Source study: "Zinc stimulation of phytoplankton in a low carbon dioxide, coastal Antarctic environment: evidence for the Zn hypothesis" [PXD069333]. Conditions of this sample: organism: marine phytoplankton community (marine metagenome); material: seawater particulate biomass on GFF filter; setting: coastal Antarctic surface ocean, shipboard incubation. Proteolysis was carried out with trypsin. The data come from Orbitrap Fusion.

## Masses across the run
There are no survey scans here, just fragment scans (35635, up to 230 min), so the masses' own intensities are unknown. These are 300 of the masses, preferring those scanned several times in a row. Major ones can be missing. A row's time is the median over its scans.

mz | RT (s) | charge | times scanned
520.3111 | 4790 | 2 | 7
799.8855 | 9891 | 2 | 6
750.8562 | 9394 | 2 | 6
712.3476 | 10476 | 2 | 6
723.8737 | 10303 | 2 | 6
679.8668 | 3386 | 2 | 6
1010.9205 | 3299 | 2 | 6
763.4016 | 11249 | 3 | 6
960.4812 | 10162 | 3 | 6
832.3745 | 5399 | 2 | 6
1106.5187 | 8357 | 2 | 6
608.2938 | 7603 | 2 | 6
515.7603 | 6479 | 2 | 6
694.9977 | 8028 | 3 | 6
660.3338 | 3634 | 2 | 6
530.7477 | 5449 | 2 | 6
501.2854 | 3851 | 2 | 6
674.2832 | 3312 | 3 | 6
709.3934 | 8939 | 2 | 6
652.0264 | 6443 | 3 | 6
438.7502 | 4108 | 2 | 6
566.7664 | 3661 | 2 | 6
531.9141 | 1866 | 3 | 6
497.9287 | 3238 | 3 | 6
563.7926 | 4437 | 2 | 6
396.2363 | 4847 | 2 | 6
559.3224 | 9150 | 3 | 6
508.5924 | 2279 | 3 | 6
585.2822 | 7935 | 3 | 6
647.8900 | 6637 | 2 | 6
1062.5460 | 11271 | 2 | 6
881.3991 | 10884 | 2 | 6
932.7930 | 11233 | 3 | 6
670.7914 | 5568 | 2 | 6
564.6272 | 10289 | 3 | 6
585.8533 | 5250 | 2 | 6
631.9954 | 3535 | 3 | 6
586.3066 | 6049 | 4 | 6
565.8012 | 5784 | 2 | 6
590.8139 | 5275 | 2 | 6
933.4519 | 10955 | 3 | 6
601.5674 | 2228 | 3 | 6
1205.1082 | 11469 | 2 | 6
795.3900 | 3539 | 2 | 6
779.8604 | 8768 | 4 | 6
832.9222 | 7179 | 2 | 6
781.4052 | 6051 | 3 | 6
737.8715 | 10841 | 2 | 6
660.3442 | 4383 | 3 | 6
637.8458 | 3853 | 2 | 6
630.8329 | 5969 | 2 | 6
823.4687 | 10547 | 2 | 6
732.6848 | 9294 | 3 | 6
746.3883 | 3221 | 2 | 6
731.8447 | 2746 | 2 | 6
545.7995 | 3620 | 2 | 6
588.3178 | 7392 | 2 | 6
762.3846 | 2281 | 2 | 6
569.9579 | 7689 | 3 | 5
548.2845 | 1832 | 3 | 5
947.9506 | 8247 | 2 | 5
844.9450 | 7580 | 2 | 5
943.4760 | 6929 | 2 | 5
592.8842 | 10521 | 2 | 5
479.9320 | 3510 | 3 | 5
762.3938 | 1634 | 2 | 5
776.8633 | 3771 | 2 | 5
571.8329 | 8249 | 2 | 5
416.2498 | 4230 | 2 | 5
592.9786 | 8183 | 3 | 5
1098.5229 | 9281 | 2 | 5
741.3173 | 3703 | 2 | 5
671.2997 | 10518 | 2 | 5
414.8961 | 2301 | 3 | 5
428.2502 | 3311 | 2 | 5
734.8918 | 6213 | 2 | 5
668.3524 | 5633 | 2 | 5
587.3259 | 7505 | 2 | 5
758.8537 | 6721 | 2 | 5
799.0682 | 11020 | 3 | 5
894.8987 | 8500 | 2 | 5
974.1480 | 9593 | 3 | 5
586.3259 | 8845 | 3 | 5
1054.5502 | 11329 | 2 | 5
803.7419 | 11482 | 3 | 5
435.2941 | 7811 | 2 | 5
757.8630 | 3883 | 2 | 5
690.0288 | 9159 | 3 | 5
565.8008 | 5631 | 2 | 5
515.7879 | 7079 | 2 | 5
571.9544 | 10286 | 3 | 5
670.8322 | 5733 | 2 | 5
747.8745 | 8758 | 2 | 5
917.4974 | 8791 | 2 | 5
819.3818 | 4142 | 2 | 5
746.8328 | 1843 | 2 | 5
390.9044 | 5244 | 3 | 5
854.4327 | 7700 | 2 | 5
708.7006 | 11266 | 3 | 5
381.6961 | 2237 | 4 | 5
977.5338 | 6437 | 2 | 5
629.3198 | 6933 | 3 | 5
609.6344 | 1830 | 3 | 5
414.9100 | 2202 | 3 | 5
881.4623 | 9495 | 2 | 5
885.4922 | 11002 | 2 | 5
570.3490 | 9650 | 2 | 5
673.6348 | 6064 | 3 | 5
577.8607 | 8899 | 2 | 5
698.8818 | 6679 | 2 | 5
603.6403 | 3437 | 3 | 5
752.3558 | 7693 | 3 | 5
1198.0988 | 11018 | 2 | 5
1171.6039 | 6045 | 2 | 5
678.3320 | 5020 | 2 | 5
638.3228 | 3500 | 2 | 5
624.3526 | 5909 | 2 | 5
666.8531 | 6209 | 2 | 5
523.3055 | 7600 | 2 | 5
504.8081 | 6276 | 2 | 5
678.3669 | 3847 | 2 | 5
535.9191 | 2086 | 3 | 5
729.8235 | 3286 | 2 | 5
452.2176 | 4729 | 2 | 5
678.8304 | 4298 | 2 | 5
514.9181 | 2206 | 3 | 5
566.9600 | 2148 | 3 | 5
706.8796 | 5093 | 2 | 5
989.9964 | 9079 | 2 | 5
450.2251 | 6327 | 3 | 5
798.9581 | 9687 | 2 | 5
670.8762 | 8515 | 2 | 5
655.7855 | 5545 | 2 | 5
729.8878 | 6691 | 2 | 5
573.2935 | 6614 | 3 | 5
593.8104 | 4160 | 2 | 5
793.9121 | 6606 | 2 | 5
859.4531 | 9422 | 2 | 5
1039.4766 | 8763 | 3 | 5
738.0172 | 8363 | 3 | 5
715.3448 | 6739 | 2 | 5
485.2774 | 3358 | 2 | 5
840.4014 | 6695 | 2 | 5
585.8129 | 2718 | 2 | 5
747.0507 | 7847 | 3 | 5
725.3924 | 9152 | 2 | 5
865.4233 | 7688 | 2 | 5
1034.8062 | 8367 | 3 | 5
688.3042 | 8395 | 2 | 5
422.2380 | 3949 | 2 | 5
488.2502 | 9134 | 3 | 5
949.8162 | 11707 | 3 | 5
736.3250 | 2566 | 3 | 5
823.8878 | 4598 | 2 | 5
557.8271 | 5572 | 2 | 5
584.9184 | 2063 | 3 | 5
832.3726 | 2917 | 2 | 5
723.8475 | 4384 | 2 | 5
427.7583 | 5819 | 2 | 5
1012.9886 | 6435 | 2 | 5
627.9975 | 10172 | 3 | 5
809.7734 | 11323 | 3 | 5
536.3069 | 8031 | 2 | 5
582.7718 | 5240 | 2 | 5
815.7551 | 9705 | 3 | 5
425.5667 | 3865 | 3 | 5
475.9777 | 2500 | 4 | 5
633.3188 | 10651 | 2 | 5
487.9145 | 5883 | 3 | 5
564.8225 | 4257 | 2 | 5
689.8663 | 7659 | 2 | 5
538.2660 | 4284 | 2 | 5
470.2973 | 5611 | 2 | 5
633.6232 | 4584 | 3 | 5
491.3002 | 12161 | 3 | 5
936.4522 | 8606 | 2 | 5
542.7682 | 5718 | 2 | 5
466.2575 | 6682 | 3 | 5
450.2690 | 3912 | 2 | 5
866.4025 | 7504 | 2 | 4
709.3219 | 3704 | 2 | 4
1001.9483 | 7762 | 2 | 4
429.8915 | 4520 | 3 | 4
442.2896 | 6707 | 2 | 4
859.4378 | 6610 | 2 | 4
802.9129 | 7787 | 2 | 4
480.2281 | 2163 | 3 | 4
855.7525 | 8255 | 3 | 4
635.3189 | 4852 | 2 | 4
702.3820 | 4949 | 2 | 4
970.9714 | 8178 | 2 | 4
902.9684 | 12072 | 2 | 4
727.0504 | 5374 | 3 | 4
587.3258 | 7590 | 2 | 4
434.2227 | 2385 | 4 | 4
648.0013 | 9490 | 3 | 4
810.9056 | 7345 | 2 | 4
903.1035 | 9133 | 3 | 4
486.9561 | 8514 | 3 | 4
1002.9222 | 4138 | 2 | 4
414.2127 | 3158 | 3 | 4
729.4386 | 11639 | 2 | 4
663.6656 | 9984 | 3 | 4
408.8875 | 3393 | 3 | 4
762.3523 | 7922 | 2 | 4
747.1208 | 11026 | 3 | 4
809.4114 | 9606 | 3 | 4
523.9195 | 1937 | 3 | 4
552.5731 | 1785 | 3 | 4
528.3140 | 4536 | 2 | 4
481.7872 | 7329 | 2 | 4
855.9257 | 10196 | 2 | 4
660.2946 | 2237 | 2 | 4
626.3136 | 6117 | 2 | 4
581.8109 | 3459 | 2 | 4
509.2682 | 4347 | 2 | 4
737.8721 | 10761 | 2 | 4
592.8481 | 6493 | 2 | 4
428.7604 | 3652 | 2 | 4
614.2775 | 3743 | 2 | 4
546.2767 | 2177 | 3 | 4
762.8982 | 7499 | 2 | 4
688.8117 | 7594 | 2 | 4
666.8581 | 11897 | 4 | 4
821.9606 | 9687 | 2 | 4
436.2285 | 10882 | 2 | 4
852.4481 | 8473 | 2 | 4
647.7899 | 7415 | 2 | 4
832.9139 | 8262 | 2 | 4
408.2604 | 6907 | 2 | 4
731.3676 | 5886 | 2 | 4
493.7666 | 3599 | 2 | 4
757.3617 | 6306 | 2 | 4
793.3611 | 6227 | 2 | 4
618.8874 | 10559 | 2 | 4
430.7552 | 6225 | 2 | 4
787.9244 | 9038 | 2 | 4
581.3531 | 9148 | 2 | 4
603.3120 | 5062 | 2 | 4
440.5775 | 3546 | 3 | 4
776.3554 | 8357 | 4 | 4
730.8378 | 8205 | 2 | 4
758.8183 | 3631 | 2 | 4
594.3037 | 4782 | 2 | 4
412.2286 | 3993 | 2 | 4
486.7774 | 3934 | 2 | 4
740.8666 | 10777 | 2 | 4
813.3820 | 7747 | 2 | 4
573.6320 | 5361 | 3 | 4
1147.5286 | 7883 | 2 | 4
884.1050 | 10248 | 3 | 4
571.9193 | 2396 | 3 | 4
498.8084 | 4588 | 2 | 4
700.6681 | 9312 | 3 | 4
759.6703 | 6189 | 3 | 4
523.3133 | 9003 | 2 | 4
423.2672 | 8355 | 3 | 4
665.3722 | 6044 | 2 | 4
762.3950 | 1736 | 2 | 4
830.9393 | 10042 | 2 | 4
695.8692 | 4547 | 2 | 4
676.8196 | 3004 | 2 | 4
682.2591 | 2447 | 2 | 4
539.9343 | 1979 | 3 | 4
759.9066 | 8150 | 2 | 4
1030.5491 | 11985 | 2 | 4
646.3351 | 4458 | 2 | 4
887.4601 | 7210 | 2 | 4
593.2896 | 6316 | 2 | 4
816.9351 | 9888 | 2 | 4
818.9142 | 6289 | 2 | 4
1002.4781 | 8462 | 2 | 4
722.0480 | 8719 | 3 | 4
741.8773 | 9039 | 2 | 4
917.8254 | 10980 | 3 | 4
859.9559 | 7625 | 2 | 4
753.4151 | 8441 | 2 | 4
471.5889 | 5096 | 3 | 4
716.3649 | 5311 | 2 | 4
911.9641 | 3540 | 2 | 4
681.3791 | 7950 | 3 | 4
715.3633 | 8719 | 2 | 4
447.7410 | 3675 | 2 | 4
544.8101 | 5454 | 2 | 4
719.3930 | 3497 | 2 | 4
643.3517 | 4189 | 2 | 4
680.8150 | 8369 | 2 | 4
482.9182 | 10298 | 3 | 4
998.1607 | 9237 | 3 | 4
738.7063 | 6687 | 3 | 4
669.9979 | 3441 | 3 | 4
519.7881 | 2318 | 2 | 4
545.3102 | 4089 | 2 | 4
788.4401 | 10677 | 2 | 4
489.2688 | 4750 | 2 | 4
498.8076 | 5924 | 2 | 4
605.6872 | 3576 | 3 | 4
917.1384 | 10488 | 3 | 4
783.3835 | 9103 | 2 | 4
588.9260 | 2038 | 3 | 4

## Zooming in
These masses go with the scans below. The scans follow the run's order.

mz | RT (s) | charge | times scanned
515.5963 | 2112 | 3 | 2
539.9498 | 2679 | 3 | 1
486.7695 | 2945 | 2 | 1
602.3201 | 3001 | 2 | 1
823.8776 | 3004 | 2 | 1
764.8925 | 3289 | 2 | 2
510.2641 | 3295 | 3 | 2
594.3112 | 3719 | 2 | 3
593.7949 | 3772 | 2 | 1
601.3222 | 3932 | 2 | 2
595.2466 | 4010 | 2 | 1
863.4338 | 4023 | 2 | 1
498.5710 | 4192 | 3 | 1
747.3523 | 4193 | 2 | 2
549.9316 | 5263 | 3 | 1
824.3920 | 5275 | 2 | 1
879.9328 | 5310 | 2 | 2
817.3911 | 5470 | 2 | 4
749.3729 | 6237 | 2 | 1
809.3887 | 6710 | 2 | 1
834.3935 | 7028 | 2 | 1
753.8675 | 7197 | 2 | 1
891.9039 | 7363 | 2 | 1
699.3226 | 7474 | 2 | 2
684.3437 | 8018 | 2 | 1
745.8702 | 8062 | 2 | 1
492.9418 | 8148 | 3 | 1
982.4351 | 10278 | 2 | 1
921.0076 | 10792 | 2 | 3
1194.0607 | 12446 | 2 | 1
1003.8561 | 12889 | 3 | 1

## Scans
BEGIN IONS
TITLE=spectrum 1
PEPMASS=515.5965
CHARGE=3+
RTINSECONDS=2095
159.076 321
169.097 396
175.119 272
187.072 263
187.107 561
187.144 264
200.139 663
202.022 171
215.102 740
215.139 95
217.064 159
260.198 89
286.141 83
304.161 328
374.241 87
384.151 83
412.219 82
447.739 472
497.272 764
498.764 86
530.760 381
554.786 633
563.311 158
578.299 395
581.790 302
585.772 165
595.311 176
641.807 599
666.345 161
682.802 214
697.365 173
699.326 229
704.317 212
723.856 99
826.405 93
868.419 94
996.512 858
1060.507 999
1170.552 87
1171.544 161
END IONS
Peptide: VDAAKPGDNVGM[+15.9949]NIK, 99%
Fragment assignments: 187.107 -> a2 | 215.102 -> b2 | 260.198 -> y2 | 286.141 -> b3 | 374.241 -> y3 | 384.151 -> internal-PGDN | 498.764 -> y10-64^2+ | 530.760 -> y10^2+ | 578.299 -> y5 | 868.419 -> b9 | 996.512 -> y10-64 | 1060.507 -> y10 | 1171.544 -> b12

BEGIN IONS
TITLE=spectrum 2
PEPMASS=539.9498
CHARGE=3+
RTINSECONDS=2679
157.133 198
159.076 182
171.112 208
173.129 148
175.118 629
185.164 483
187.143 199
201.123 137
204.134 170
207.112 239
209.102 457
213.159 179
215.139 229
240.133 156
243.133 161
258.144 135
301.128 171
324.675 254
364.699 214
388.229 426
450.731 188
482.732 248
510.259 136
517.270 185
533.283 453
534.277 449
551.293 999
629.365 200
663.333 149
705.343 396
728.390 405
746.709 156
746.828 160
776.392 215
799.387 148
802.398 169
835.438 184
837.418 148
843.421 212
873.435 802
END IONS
Peptide: AHLQTPPPASTEGVGR, 99%
Fragment assignments: 159.076 -> internal-AS | 175.118 -> y1 | 209.102 -> b2 | 324.675 -> b6^2+ | 388.229 -> y4 | 517.270 -> y5 | 533.283 -> b5-18 | 534.277 -> y11^2+ | 551.293 -> b5 | 705.343 -> y7 | 776.392 -> y8 | 873.435 -> y9

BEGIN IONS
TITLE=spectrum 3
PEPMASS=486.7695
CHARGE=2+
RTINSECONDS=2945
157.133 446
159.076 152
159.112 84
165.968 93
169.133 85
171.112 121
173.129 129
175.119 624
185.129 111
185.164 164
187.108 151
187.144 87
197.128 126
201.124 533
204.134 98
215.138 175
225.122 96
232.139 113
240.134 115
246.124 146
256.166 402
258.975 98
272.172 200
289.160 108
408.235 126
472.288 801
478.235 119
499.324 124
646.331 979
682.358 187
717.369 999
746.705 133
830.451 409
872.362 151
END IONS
Peptide: AALAC[+71.0371]PTVR, 90%
Fragment assignments: 157.133 -> internal-AL-28 | 173.129 -> internal-TV-28 | 175.119 -> y1 | 185.129 -> internal-AL | 201.124 -> internal-TV | 256.166 -> b3 | 472.288 -> y4 | 646.331 -> y5 | 717.369 -> y6 | 830.451 -> y7

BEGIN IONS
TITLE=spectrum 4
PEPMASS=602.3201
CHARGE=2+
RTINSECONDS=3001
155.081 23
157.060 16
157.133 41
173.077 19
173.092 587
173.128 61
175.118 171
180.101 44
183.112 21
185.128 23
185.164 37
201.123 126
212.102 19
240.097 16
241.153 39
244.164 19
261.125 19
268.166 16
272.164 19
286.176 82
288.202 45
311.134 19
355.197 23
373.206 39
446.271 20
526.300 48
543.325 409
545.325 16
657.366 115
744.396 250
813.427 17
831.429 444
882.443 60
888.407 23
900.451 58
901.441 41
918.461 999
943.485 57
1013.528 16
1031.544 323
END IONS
Peptide: no peptide assigned

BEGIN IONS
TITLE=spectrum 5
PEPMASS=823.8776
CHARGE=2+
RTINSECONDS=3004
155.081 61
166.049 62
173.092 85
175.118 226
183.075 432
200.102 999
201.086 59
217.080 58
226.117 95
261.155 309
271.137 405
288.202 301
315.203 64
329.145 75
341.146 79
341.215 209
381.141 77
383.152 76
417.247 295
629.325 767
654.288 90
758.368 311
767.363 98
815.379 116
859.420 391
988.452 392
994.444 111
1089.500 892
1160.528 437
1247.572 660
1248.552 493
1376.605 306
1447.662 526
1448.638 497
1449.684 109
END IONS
Peptide: AQAESATETEPDELR, 99%
Fragment assignments: 155.081 -> internal-AT-18 | 173.092 -> internal-AT | 175.118 -> y1 | 183.075 -> b2-17 | 200.102 -> b2 | 201.086 -> internal-AE | 217.080 -> internal-ES | 271.137 -> b3 | 288.202 -> y2 | 329.145 -> internal-QAE | 383.152 -> b4-17 | 417.247 -> y3 | 629.325 -> y5 | 758.368 -> y6 | 815.379 -> p-17^2+ | 859.420 -> y7 | 988.452 -> y8 | 1089.500 -> y9 | 1160.528 -> y10 | 1247.572 -> y11 | 1376.605 -> y12 | 1447.662 -> y13

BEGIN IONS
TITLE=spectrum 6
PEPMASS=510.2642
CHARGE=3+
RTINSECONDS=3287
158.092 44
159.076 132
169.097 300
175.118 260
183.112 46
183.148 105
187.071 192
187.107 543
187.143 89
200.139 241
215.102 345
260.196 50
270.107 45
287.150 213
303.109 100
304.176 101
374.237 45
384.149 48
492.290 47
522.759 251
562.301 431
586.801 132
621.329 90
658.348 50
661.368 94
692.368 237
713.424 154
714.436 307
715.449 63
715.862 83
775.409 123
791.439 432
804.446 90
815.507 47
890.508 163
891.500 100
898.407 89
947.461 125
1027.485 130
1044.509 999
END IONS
Relative to scan 1, the neutral mass is about 16.00 Da lighter. Recurring here: that scan's b2, y2 and y3. Shifted by that mass, divided by the ion's charge: scan 1's y5 to 562.301, y10 to 1044.509, y10^2+ to 522.759.
Peptide: VDAAKPGDNVGMNIK, 99%
Fragment assignments: 159.076 -> internal-DA-28 | 187.071 -> internal-DA | 187.107 -> a2 | 200.139 -> internal-AK | 215.102 -> b2 | 260.196 -> y2 | 270.107 -> internal-PGD | 303.109 -> internal-GMN | 374.237 -> y3 | 384.149 -> internal-PGDN | 522.759 -> y10^2+ | 562.301 -> y5 | 586.801 -> y11^2+ | 621.329 -> b7-18 | 661.368 -> y6 | 775.409 -> y7 | 947.461 -> y9 | 1027.485 -> y10-17 | 1044.509 -> y10

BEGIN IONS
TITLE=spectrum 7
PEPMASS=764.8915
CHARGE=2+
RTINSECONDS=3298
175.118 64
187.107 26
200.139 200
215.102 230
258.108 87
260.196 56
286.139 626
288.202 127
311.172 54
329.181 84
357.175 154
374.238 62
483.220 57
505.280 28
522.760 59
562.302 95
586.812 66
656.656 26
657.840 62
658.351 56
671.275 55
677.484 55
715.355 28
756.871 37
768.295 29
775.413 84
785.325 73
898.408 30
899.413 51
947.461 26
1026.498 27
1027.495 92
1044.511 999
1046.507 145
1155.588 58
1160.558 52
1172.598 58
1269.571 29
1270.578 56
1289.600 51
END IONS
Same neutral mass as scan 6, at another charge and at about the same time. The peaks in common include that scan's y2, y3, y5, y7, y9, y10, y10^2+ and y11^2+.
Peptide: VDAAKPGDNVGMNIK, 99%
Fragment assignments: 187.107 -> a2 | 200.139 -> internal-AK | 215.102 -> b2 | 258.108 -> internal-DAA | 260.196 -> y2 | 286.139 -> b3 | 311.172 -> b7-18^2+ | 329.181 -> a4 | 357.175 -> b4 | 374.238 -> y3 | 483.220 -> internal-PGDNV | 505.280 -> y4 | 522.760 -> y10^2+ | 562.302 -> y5 | 586.812 -> y11^2+ | 657.840 -> y13^2+ | 715.355 -> y14^2+ | 775.413 -> y7 | 947.461 -> y9 | 1026.498 -> y10-18 | 1027.495 -> y10-17 | 1044.511 -> y10 | 1155.588 -> y11-17 | 1172.598 -> y11 | 1269.571 -> b13

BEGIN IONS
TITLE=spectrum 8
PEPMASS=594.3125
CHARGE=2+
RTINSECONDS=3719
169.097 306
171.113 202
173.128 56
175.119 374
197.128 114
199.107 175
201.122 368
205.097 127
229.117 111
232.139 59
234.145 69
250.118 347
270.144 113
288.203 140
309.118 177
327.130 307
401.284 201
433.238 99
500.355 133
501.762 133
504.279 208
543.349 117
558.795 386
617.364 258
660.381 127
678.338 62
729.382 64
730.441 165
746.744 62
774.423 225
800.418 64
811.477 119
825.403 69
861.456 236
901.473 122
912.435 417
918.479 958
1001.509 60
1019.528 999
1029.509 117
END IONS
Peptide: APTGSNC[+57.0215]VLLR, 99%
Fragment assignments: 169.097 -> b2 | 171.113 -> internal-PT-28 | 175.119 -> y1 | 199.107 -> internal-PT | 270.144 -> b3 | 288.203 -> y2 | 401.284 -> y3 | 500.355 -> y4 | 558.795 -> y10^2+ | 660.381 -> y5 | 774.423 -> y6 | 861.456 -> y7 | 918.479 -> y8 | 1001.509 -> y9-18 | 1019.528 -> y9

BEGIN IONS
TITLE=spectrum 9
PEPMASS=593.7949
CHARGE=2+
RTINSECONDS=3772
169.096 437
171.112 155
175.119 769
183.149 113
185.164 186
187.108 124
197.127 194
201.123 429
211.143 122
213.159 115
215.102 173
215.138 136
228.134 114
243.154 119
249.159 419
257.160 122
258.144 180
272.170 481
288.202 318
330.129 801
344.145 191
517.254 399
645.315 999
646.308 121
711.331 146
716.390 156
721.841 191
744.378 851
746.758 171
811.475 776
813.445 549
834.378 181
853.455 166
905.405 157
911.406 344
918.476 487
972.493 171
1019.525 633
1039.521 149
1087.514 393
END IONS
Peptide: VDDLVQC[+71.0371]APR, 75%; else something else, 25%
Fragment assignments: 169.096 -> internal-AP | 175.119 -> y1 | 185.164 -> internal-LV-28 | 187.108 -> a2 | 213.159 -> internal-LV | 215.102 -> b2 | 228.134 -> internal-VQ | 272.170 -> y2 | 330.129 -> b3 | 344.145 -> internal-DDL | 517.254 -> y4 | 645.315 -> y5 | 744.378 -> y6 | 972.493 -> y8 | 1087.514 -> y9

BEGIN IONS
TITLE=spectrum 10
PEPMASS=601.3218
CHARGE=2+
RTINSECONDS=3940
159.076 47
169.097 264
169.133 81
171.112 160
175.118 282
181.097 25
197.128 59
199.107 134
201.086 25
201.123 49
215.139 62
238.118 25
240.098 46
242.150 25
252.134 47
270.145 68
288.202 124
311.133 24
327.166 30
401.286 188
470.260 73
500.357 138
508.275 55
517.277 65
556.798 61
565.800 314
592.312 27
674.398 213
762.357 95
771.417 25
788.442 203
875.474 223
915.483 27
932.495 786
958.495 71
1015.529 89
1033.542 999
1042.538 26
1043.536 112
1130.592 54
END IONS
Relative to scan 8, this peptide measures about 14.02 Da heavier. The peaks in common include that scan's b2, b3, y1, y2, y3 and y4. Shifted by that mass: that scan's y5 to 674.398, y6 to 788.442, y7 to 875.474, y8 to 932.495, y9 to 1033.542.
Peptide: APTGSNC[+71.0371]VLLR, 90%
Fragment assignments: 159.076 -> internal-TG | 169.097 -> b2 | 171.112 -> internal-PT-28 | 175.118 -> y1 | 181.097 -> internal-PT-18 | 199.107 -> internal-PT | 242.150 -> a3 | 252.134 -> b3-18 | 270.145 -> b3 | 288.202 -> y2 | 327.166 -> b4 | 401.286 -> y3 | 500.357 -> y4 | 508.275 -> y9-18^2+ | 517.277 -> y9^2+ | 556.798 -> y10-18^2+ | 565.800 -> y10^2+ | 592.312 -> p-18^2+ | 674.398 -> y5 | 771.417 -> y6-17 | 788.442 -> y6 | 875.474 -> y7 | 932.495 -> y8 | 1015.529 -> y9-18 | 1033.542 -> y9 | 1130.592 -> y10

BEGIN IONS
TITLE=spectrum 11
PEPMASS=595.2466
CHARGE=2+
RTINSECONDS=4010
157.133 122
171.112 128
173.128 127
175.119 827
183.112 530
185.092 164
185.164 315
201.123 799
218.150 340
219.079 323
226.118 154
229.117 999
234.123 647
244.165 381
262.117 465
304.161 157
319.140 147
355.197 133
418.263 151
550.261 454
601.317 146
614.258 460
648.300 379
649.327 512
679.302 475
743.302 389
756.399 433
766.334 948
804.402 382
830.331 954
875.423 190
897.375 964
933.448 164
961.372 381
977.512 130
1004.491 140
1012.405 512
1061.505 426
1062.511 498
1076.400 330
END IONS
Peptide: LDMSEYM[+15.9949]ER, 99%
Fragment assignments: 175.119 -> y1 | 201.123 -> a2 | 229.117 -> b2 | 304.161 -> y2 | 550.261 -> y4-64 | 614.258 -> y4 | 679.302 -> y5-64 | 743.302 -> y5 | 766.334 -> y6-64 | 830.331 -> y6 | 897.375 -> y7-64 | 961.372 -> y7 | 1012.405 -> y8-64 | 1076.400 -> y8

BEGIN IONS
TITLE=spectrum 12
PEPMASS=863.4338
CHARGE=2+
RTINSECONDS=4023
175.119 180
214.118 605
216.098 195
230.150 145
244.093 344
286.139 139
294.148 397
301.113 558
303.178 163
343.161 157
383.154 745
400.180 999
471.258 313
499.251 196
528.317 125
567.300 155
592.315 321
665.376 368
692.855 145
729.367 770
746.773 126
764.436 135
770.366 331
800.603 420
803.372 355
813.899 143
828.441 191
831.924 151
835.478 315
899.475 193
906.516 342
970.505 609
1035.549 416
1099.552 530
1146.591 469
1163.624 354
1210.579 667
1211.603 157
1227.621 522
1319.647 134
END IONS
Peptide: VNEGVQEAAVHNALM[+15.9949]K, 99%
Fragment assignments: 214.118 -> b2 | 216.098 -> internal-NE-28 | 230.150 -> y2-64 | 244.093 -> internal-NE | 286.139 -> internal-EGV | 294.148 -> y2 | 301.113 -> internal-NEG | 343.161 -> b3 | 383.154 -> b4-17 | 400.180 -> b4 | 471.258 -> a5 | 499.251 -> b5 | 528.317 -> y5-64 | 592.315 -> y5 | 665.376 -> y6-64 | 729.367 -> y6 | 764.436 -> y7-64 | 813.899 -> y15^2+ | 828.441 -> y7 | 835.478 -> y8-64 | 899.475 -> y8 | 906.516 -> y9-64 | 970.505 -> y9 | 1099.552 -> y10 | 1210.579 -> y11-17 | 1227.621 -> y11 | 1319.647 -> b13

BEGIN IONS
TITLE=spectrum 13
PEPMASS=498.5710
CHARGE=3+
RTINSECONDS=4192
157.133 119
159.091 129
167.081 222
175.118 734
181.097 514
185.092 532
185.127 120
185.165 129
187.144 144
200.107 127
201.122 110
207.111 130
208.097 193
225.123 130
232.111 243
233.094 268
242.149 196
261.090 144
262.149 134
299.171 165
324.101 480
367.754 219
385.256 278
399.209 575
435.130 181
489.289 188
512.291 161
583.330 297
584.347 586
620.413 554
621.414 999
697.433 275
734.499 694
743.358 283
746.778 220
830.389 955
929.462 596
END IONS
Peptide: LQYC[+57.0215]VSC[+57.0215]AIHSR, 99%
Fragment assignments: 175.118 -> y1 | 200.107 -> y3^2+ | 225.123 -> b2-17 | 242.149 -> b2 | 262.149 -> y2 | 399.209 -> y3 | 512.291 -> y4 | 583.330 -> y5 | 743.358 -> y6 | 830.389 -> y7 | 929.462 -> y8

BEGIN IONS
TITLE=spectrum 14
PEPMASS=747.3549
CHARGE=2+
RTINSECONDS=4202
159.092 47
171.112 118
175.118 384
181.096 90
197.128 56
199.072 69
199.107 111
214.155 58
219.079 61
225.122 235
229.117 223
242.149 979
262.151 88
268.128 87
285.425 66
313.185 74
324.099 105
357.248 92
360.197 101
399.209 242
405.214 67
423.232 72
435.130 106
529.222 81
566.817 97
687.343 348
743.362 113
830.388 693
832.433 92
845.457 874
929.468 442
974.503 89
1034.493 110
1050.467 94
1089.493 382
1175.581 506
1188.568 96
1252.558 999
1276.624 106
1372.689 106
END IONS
The same neutral mass as scan 13, at another charge and at about the same time. Recurring here: that scan's b2, y1, y2, y3, y6, y7 and y8.
Peptide: LQYC[+57.0215]VSC[+57.0215]AIHSR, 99%
Fragment assignments: 175.118 -> y1 | 214.155 -> a2 | 225.122 -> b2-17 | 242.149 -> b2 | 262.151 -> y2 | 324.099 -> internal-YC[+57.0215] | 399.209 -> y3 | 405.214 -> b3 | 743.362 -> y6 | 830.388 -> y7 | 929.468 -> y8 | 1089.493 -> y9 | 1252.558 -> y10

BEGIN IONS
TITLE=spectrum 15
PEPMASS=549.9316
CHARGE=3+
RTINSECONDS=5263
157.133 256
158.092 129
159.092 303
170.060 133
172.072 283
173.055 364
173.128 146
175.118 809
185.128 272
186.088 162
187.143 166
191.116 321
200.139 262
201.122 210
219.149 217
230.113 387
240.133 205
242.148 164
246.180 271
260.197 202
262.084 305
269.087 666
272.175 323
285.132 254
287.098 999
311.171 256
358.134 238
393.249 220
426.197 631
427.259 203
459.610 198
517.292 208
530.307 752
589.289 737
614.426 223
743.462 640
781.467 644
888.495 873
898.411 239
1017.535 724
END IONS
Peptide: DGNALC[+57.0215]EGTTVHFVK, 99%
Fragment assignments: 157.133 -> internal-AL-28 | 158.092 -> internal-NA-28 | 172.072 -> internal-GN | 173.055 -> b2 | 173.128 -> internal-TV-28 | 185.128 -> internal-AL | 186.088 -> internal-NA | 201.122 -> internal-TV | 246.180 -> y2 | 269.087 -> b3-18 | 285.132 -> internal-HF | 287.098 -> b3 | 358.134 -> b4 | 393.249 -> y3 | 530.307 -> y4 | 589.289 -> y10^2+ | 888.495 -> y8 | 1017.535 -> y9

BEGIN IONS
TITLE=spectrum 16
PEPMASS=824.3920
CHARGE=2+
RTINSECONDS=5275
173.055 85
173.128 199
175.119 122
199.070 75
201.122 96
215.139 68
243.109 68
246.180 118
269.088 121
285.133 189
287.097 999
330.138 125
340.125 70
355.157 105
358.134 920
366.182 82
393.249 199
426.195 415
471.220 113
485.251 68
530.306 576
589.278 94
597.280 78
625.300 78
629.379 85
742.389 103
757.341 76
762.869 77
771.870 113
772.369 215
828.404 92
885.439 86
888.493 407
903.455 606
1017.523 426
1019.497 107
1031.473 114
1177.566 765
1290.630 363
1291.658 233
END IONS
Same neutral mass as scan 15, at another charge and at about the same time. The peaks in common include that scan's b3, b4, y2, y3, y4, y8, y9 and y10^2+.
Peptide: DGNALC[+57.0215]EGTTVHFVK, 99%
Fragment assignments: 173.055 -> b2 | 173.128 -> internal-TV-28 | 201.122 -> internal-TV | 243.109 -> internal-GNA | 246.180 -> y2 | 269.088 -> b3-18 | 285.133 -> internal-HF | 287.097 -> b3 | 330.138 -> a4 | 340.125 -> b4-18 | 358.134 -> b4 | 393.249 -> y3 | 471.220 -> b5 | 485.251 -> internal-TVHF | 530.306 -> y4 | 589.278 -> y10^2+ | 629.379 -> y5 | 888.493 -> y8 | 1017.523 -> y9 | 1177.566 -> y10 | 1290.630 -> y11

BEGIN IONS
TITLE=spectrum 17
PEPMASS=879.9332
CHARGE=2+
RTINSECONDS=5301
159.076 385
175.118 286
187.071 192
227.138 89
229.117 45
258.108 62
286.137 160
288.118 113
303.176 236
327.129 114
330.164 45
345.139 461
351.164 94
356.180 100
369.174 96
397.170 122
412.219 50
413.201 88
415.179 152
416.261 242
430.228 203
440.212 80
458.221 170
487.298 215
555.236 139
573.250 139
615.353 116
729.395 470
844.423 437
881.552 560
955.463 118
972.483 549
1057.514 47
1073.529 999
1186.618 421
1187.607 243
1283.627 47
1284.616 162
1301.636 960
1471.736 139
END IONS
Peptide: SAEGIDLTQDNQALQR, 99%
Fragment assignments: 159.076 -> b2 | 175.118 -> y1 | 187.071 -> internal-EG | 229.117 -> internal-ID | 258.108 -> internal-AEG | 286.137 -> internal-GID | 288.118 -> b3 | 303.176 -> y2 | 327.129 -> b4-18 | 330.164 -> internal-DLT | 345.139 -> b4 | 415.179 -> internal-EGID | 416.261 -> y3 | 430.228 -> a5 | 440.212 -> b5-18 | 458.221 -> b5 | 487.298 -> y4 | 555.236 -> b6-18 | 573.250 -> b6 | 615.353 -> y5 | 729.395 -> y6 | 844.423 -> y7 | 955.463 -> y8-17 | 972.483 -> y8 | 1073.529 -> y9 | 1186.618 -> y10 | 1283.627 -> y11-18 | 1284.616 -> y11-17 | 1301.636 -> y11 | 1471.736 -> y13

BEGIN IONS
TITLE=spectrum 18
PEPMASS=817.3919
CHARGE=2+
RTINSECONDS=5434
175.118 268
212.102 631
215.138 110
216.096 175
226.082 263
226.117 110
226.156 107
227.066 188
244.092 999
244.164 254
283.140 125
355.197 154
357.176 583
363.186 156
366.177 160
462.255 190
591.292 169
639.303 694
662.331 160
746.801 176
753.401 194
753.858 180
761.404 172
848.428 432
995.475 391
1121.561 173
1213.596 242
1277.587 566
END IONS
Peptide: QDLPNAM[+15.9949]SVAEVTDK, 99%
Fragment assignments: 212.102 -> internal-PN | 216.096 -> a2 | 226.082 -> b2-18 | 227.066 -> b2-17 | 244.092 -> b2 | 283.140 -> internal-PNA | 357.176 -> b3 | 363.186 -> y3 | 462.255 -> y4 | 591.292 -> y5 | 639.303 -> b6 | 662.331 -> y6 | 761.404 -> y7 | 848.428 -> y8 | 995.475 -> y9 | 1213.596 -> y12-64 | 1277.587 -> y12

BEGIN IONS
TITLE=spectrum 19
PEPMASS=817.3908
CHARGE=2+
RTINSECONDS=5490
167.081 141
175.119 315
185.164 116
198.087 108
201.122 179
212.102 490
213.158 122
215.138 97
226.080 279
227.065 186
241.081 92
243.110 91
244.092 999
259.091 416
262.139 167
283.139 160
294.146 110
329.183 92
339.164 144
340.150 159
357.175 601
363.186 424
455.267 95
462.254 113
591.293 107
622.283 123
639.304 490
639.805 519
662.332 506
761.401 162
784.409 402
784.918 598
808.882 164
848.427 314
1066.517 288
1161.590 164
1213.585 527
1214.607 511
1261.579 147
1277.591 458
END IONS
The same precursor as scan 18. Shared peaks include scan 18's b6, y3, y4, y5, y6, y7, y8 and y12.
Peptide: QDLPNAM[+15.9949]SVAEVTDK, 99%
Fragment assignments: 201.122 -> internal-VT | 212.102 -> internal-PN | 226.080 -> b2-18 | 227.065 -> b2-17 | 244.092 -> b2 | 262.139 -> y2 | 283.139 -> internal-PNA | 329.183 -> a3 | 339.164 -> b3-18 | 340.150 -> b3-17 | 357.175 -> b3 | 363.186 -> y3 | 462.254 -> y4 | 591.293 -> y5 | 622.283 -> b6-17 | 639.304 -> b6 | 662.332 -> y6 | 761.401 -> y7 | 808.882 -> p-17^2+ | 848.427 -> y8 | 1066.517 -> y10 | 1277.591 -> y12

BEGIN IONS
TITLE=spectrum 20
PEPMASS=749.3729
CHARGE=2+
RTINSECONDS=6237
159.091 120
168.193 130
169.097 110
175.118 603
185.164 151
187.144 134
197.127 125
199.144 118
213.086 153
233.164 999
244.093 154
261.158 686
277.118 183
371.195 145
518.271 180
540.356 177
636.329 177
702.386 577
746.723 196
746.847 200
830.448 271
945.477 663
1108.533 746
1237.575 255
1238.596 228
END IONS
Peptide: LFEYDQALNTQR, 99%
Fragment assignments: 175.118 -> y1 | 233.164 -> a2 | 244.093 -> internal-DQ | 261.158 -> b2 | 277.118 -> internal-FE | 518.271 -> y4 | 702.386 -> y6 | 830.448 -> y7 | 945.477 -> y8 | 1108.533 -> y9 | 1237.575 -> y10

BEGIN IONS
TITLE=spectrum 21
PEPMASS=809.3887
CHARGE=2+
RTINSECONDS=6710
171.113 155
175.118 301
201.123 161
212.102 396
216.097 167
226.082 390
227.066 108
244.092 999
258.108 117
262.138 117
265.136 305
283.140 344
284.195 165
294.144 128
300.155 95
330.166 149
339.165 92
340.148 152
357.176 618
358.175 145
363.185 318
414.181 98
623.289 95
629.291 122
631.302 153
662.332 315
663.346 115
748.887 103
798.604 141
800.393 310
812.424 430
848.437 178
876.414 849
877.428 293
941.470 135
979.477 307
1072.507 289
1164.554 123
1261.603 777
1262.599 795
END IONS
Peptide: QDLPNAMTAAELTDK, 90%
Fragment assignments: 212.102 -> internal-PN | 216.097 -> a2 | 226.082 -> b2-18 | 227.066 -> b2-17 | 244.092 -> b2 | 262.138 -> y2 | 283.140 -> internal-PNA | 330.166 -> internal-LTD | 339.165 -> b3-18 | 340.148 -> b3-17 | 357.176 -> b3 | 363.185 -> y3 | 414.181 -> internal-PNAM | 631.302 -> y12^2+ | 800.393 -> p-18^2+ | 848.437 -> y8 | 979.477 -> y9 | 1164.554 -> y11 | 1261.603 -> y12 | 1262.599 -> y12 isotope

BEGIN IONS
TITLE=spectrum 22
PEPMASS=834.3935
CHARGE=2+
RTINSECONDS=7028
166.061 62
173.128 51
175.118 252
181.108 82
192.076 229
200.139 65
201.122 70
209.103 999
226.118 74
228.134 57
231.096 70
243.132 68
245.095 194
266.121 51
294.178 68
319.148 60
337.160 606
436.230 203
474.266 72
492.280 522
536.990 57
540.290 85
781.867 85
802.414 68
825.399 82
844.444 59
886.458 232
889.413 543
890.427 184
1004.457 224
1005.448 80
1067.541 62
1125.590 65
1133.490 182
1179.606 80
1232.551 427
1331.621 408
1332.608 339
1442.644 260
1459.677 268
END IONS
Peptide: AHQVVEDGYEFFAR, 99%
Fragment assignments: 175.118 -> y1 | 181.108 -> a2 | 200.139 -> internal-QV-28 | 209.103 -> b2 | 228.134 -> internal-QV | 266.121 -> internal-HQ | 319.148 -> b3-18 | 337.160 -> b3 | 436.230 -> b4 | 540.290 -> y4 | 889.413 -> y7 | 1133.490 -> y9 | 1232.551 -> y10 | 1331.621 -> y11 | 1442.644 -> y12-17 | 1459.677 -> y12

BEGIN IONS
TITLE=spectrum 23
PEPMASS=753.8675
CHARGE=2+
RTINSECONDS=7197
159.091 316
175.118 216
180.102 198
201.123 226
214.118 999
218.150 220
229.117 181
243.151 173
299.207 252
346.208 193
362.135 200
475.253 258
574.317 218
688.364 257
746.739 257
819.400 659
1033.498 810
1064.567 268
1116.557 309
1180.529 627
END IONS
Peptide: GGVIM[+15.9949]DVMNVEQAK, 99%
Fragment assignments: 201.123 -> y2-17 | 214.118 -> b3 | 218.150 -> y2 | 229.117 -> internal-VE | 346.208 -> y3 | 362.135 -> internal-M[+15.9949]DV | 475.253 -> y4 | 574.317 -> y5 | 688.364 -> y6 | 819.400 -> y7 | 1033.498 -> y9 | 1180.529 -> y10

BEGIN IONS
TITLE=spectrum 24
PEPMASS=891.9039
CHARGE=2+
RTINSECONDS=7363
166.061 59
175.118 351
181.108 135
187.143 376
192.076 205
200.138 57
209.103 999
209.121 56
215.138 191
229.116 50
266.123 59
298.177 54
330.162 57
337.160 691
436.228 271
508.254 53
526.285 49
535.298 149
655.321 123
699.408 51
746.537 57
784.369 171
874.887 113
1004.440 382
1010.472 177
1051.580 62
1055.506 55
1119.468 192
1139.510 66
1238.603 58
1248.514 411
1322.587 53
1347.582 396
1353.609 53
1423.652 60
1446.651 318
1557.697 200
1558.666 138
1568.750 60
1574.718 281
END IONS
Peptide: AHQVVEDGYEFFADR, 99%
Fragment assignments: 175.118 -> y1 | 181.108 -> a2 | 209.103 -> b2 | 229.116 -> internal-VE | 266.123 -> internal-HQ | 337.160 -> b3 | 436.228 -> b4 | 508.254 -> y4 | 535.298 -> b5 | 655.321 -> y5 | 784.369 -> y6 | 1004.440 -> y8 | 1119.468 -> y9 | 1248.514 -> y10 | 1347.582 -> y11 | 1446.651 -> y12 | 1557.697 -> y13-17 | 1574.718 -> y13

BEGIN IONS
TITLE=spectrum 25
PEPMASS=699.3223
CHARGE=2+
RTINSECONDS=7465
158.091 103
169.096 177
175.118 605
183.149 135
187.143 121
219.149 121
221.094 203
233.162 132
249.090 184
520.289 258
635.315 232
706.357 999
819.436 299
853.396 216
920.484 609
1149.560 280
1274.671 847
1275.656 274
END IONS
Peptide: M[+15.9949]TNDTIADMLTR, 99%
Fragment assignments: 158.091 -> y1-17 | 175.118 -> y1 | 221.094 -> a2 | 249.090 -> b2 | 520.289 -> y4 | 635.315 -> y5 | 706.357 -> y6 | 819.436 -> y7 | 920.484 -> y8 | 1149.560 -> y10

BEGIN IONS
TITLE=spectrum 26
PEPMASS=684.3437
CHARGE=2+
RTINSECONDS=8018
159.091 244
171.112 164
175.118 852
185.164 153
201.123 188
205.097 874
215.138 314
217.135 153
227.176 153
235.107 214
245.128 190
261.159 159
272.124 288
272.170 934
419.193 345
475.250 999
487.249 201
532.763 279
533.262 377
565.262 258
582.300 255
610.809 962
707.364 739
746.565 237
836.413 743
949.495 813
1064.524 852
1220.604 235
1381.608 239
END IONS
Peptide: FGVDIEK[+14.0157]MMQR, 85%; else something else, 15%
Fragment assignments: 175.118 -> y1 | 205.097 -> b2 | 272.124 -> internal-GVD | 419.193 -> b4 | 475.250 -> y7^2+ | 532.763 -> y8^2+ | 533.262 -> b9^2+ | 565.262 -> y4 | 582.300 -> y9^2+ | 610.809 -> y10^2+ | 707.364 -> y5 | 836.413 -> y6 | 949.495 -> y7 | 1064.524 -> y8 | 1220.604 -> y10

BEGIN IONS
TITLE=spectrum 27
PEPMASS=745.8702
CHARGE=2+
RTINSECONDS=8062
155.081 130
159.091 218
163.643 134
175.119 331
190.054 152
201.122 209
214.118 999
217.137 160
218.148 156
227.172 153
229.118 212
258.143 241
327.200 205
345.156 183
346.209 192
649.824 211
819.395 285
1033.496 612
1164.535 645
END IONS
Relative to scan 23, the neutral mass is about 15.99 Da lighter. Recurring here: scan 23's b3, y2, y3, y7 and y9. Shifted by that mass: scan 23's y10 to 1164.535.
Peptide: GGVIMDVMNVEQAK, 90%
Fragment assignments: 201.122 -> y2-17 | 214.118 -> b3 | 218.148 -> y2 | 229.118 -> internal-VE | 327.200 -> b4 | 345.156 -> internal-VMN | 346.209 -> y3 | 819.395 -> y7 | 1033.496 -> y9 | 1164.535 -> y10

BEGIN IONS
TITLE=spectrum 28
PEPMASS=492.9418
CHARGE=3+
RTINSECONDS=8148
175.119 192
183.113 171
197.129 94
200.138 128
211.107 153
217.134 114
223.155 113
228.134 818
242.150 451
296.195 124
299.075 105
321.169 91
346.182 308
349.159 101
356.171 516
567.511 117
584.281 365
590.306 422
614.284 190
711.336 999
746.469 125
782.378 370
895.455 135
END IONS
Peptide: LNLLQLAPGGHMGR, 90%
Fragment assignments: 175.119 -> y1 | 200.138 -> a2 | 211.107 -> b2-17 | 228.134 -> b2 | 242.150 -> internal-LQ | 349.159 -> internal-PGGH | 356.171 -> y7^2+ | 614.284 -> y6 | 711.336 -> y7 | 782.378 -> y8 | 895.455 -> y9

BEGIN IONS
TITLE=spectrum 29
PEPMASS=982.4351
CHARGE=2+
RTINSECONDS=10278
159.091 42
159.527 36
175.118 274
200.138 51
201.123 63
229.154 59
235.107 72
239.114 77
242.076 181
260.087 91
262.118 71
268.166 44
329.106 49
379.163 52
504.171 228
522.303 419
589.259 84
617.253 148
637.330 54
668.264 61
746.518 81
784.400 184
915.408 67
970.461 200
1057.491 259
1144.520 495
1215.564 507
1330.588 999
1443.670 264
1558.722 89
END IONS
Peptide: GSDFNIDASSGEFDSFLR, 99%
Fragment assignments: 175.118 -> y1 | 235.107 -> internal-SF | 242.076 -> b3-18 | 260.087 -> b3 | 262.118 -> internal-FN | 504.171 -> b5-17 | 522.303 -> y4 | 617.253 -> b6-17 | 637.330 -> y5 | 784.400 -> y6 | 970.461 -> y8 | 1057.491 -> y9 | 1144.520 -> y10 | 1215.564 -> y11 | 1330.588 -> y12 | 1443.670 -> y13

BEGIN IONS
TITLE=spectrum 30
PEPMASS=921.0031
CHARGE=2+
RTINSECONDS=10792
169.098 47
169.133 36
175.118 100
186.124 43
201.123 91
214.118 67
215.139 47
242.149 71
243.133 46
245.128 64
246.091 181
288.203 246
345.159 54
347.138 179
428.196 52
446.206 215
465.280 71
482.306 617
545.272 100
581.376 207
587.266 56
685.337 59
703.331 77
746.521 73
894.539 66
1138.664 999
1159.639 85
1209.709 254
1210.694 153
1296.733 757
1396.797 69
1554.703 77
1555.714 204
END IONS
Peptide: VTMNVSAPFLAEVPPLR, 99%
Fragment assignments: 169.098 -> internal-AP | 175.118 -> y1 | 186.124 -> internal-NV-28 | 201.123 -> b2 | 214.118 -> internal-NV | 245.128 -> internal-PF | 246.091 -> internal-MN | 288.203 -> y2 | 345.159 -> internal-MNV | 347.138 -> internal-TMN | 428.196 -> b4-18 | 446.206 -> b4 | 465.280 -> y4-17 | 482.306 -> y4 | 545.272 -> b5 | 581.376 -> y5 | 685.337 -> b7-18 | 894.539 -> y8 | 1138.664 -> y10 | 1209.709 -> y11 | 1296.733 -> y12

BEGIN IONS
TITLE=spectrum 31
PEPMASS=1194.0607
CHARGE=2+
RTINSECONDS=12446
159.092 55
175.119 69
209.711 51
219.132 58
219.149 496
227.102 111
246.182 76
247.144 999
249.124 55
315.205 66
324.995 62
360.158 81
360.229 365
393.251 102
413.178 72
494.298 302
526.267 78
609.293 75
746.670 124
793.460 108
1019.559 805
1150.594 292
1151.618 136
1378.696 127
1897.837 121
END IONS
Peptide: VFIMDNC[+57.0215]EDLMPEWLTFVK, 99%
Fragment assignments: 159.092 -> imm. W | 219.149 -> a2 | 227.102 -> internal-PE | 246.182 -> y2 | 247.144 -> b2 | 249.124 -> internal-TF | 360.158 -> internal-IMD | 360.229 -> b3 | 393.251 -> y3 | 494.298 -> y4 | 526.267 -> internal-PEWL | 793.460 -> y6 | 1019.559 -> y8 | 1150.594 -> y9 | 1378.696 -> y11

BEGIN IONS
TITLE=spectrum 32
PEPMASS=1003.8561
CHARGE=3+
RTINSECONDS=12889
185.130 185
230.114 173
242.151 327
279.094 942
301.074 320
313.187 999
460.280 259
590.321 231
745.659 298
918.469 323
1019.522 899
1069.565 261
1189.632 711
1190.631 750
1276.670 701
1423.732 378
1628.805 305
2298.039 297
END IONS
Peptide: LAQLATQASNAAIQGFFSGLTDLTEAELK picked at isotope +1, 90%
Fragment assignments: 185.130 -> b2 | 230.114 -> internal-TQ | 242.151 -> internal-QL | 313.187 -> b3 | 460.280 -> y4 | 918.469 -> y8 | 1019.522 -> y9 | 1069.565 -> b11 | 1189.632 -> y11 | 1190.631 -> y11 isotope | 1276.670 -> y12 | 1423.732 -> y13

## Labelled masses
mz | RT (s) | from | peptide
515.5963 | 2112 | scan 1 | VDAAKPGDNVGM[+15.9949]NIK
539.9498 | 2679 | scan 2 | AHLQTPPPASTEGVGR
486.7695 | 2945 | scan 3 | AALAC[+71.0371]PTVR
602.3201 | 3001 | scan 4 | unknown
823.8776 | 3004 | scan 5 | AQAESATETEPDELR
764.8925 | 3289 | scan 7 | VDAAKPGDNVGMNIK
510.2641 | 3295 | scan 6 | VDAAKPGDNVGMNIK
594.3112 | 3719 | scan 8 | APTGSNC[+57.0215]VLLR
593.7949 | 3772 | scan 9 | VDDLVQC[+71.0371]APR (uncertain)
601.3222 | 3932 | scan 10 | APTGSNC[+71.0371]VLLR
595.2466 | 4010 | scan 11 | LDMSEYM[+15.9949]ER
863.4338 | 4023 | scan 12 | VNEGVQEAAVHNALM[+15.9949]K
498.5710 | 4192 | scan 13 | LQYC[+57.0215]VSC[+57.0215]AIHSR
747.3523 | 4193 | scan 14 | LQYC[+57.0215]VSC[+57.0215]AIHSR
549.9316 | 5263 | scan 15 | DGNALC[+57.0215]EGTTVHFVK
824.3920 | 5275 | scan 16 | DGNALC[+57.0215]EGTTVHFVK
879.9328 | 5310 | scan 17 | SAEGIDLTQDNQALQR
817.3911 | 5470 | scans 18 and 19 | QDLPNAM[+15.9949]SVAEVTDK
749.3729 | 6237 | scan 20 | LFEYDQALNTQR
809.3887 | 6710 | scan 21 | QDLPNAMTAAELTDK
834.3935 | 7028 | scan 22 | AHQVVEDGYEFFAR
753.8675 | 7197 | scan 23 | GGVIM[+15.9949]DVMNVEQAK
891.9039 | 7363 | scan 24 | AHQVVEDGYEFFADR
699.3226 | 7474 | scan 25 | M[+15.9949]TNDTIADMLTR
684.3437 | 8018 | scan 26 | FGVDIEK[+14.0157]MMQR
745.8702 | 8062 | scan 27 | GGVIMDVMNVEQAK
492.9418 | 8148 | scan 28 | LNLLQLAPGGHMGR
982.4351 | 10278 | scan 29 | GSDFNIDASSGEFDSFLR
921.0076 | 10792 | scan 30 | VTMNVSAPFLAEVPPLR
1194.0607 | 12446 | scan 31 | VFIMDNC[+57.0215]EDLMPEWLTFVK
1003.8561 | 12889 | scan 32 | LAQLATQASNAAIQGFFSGLTDLTEAELK picked at isotope +1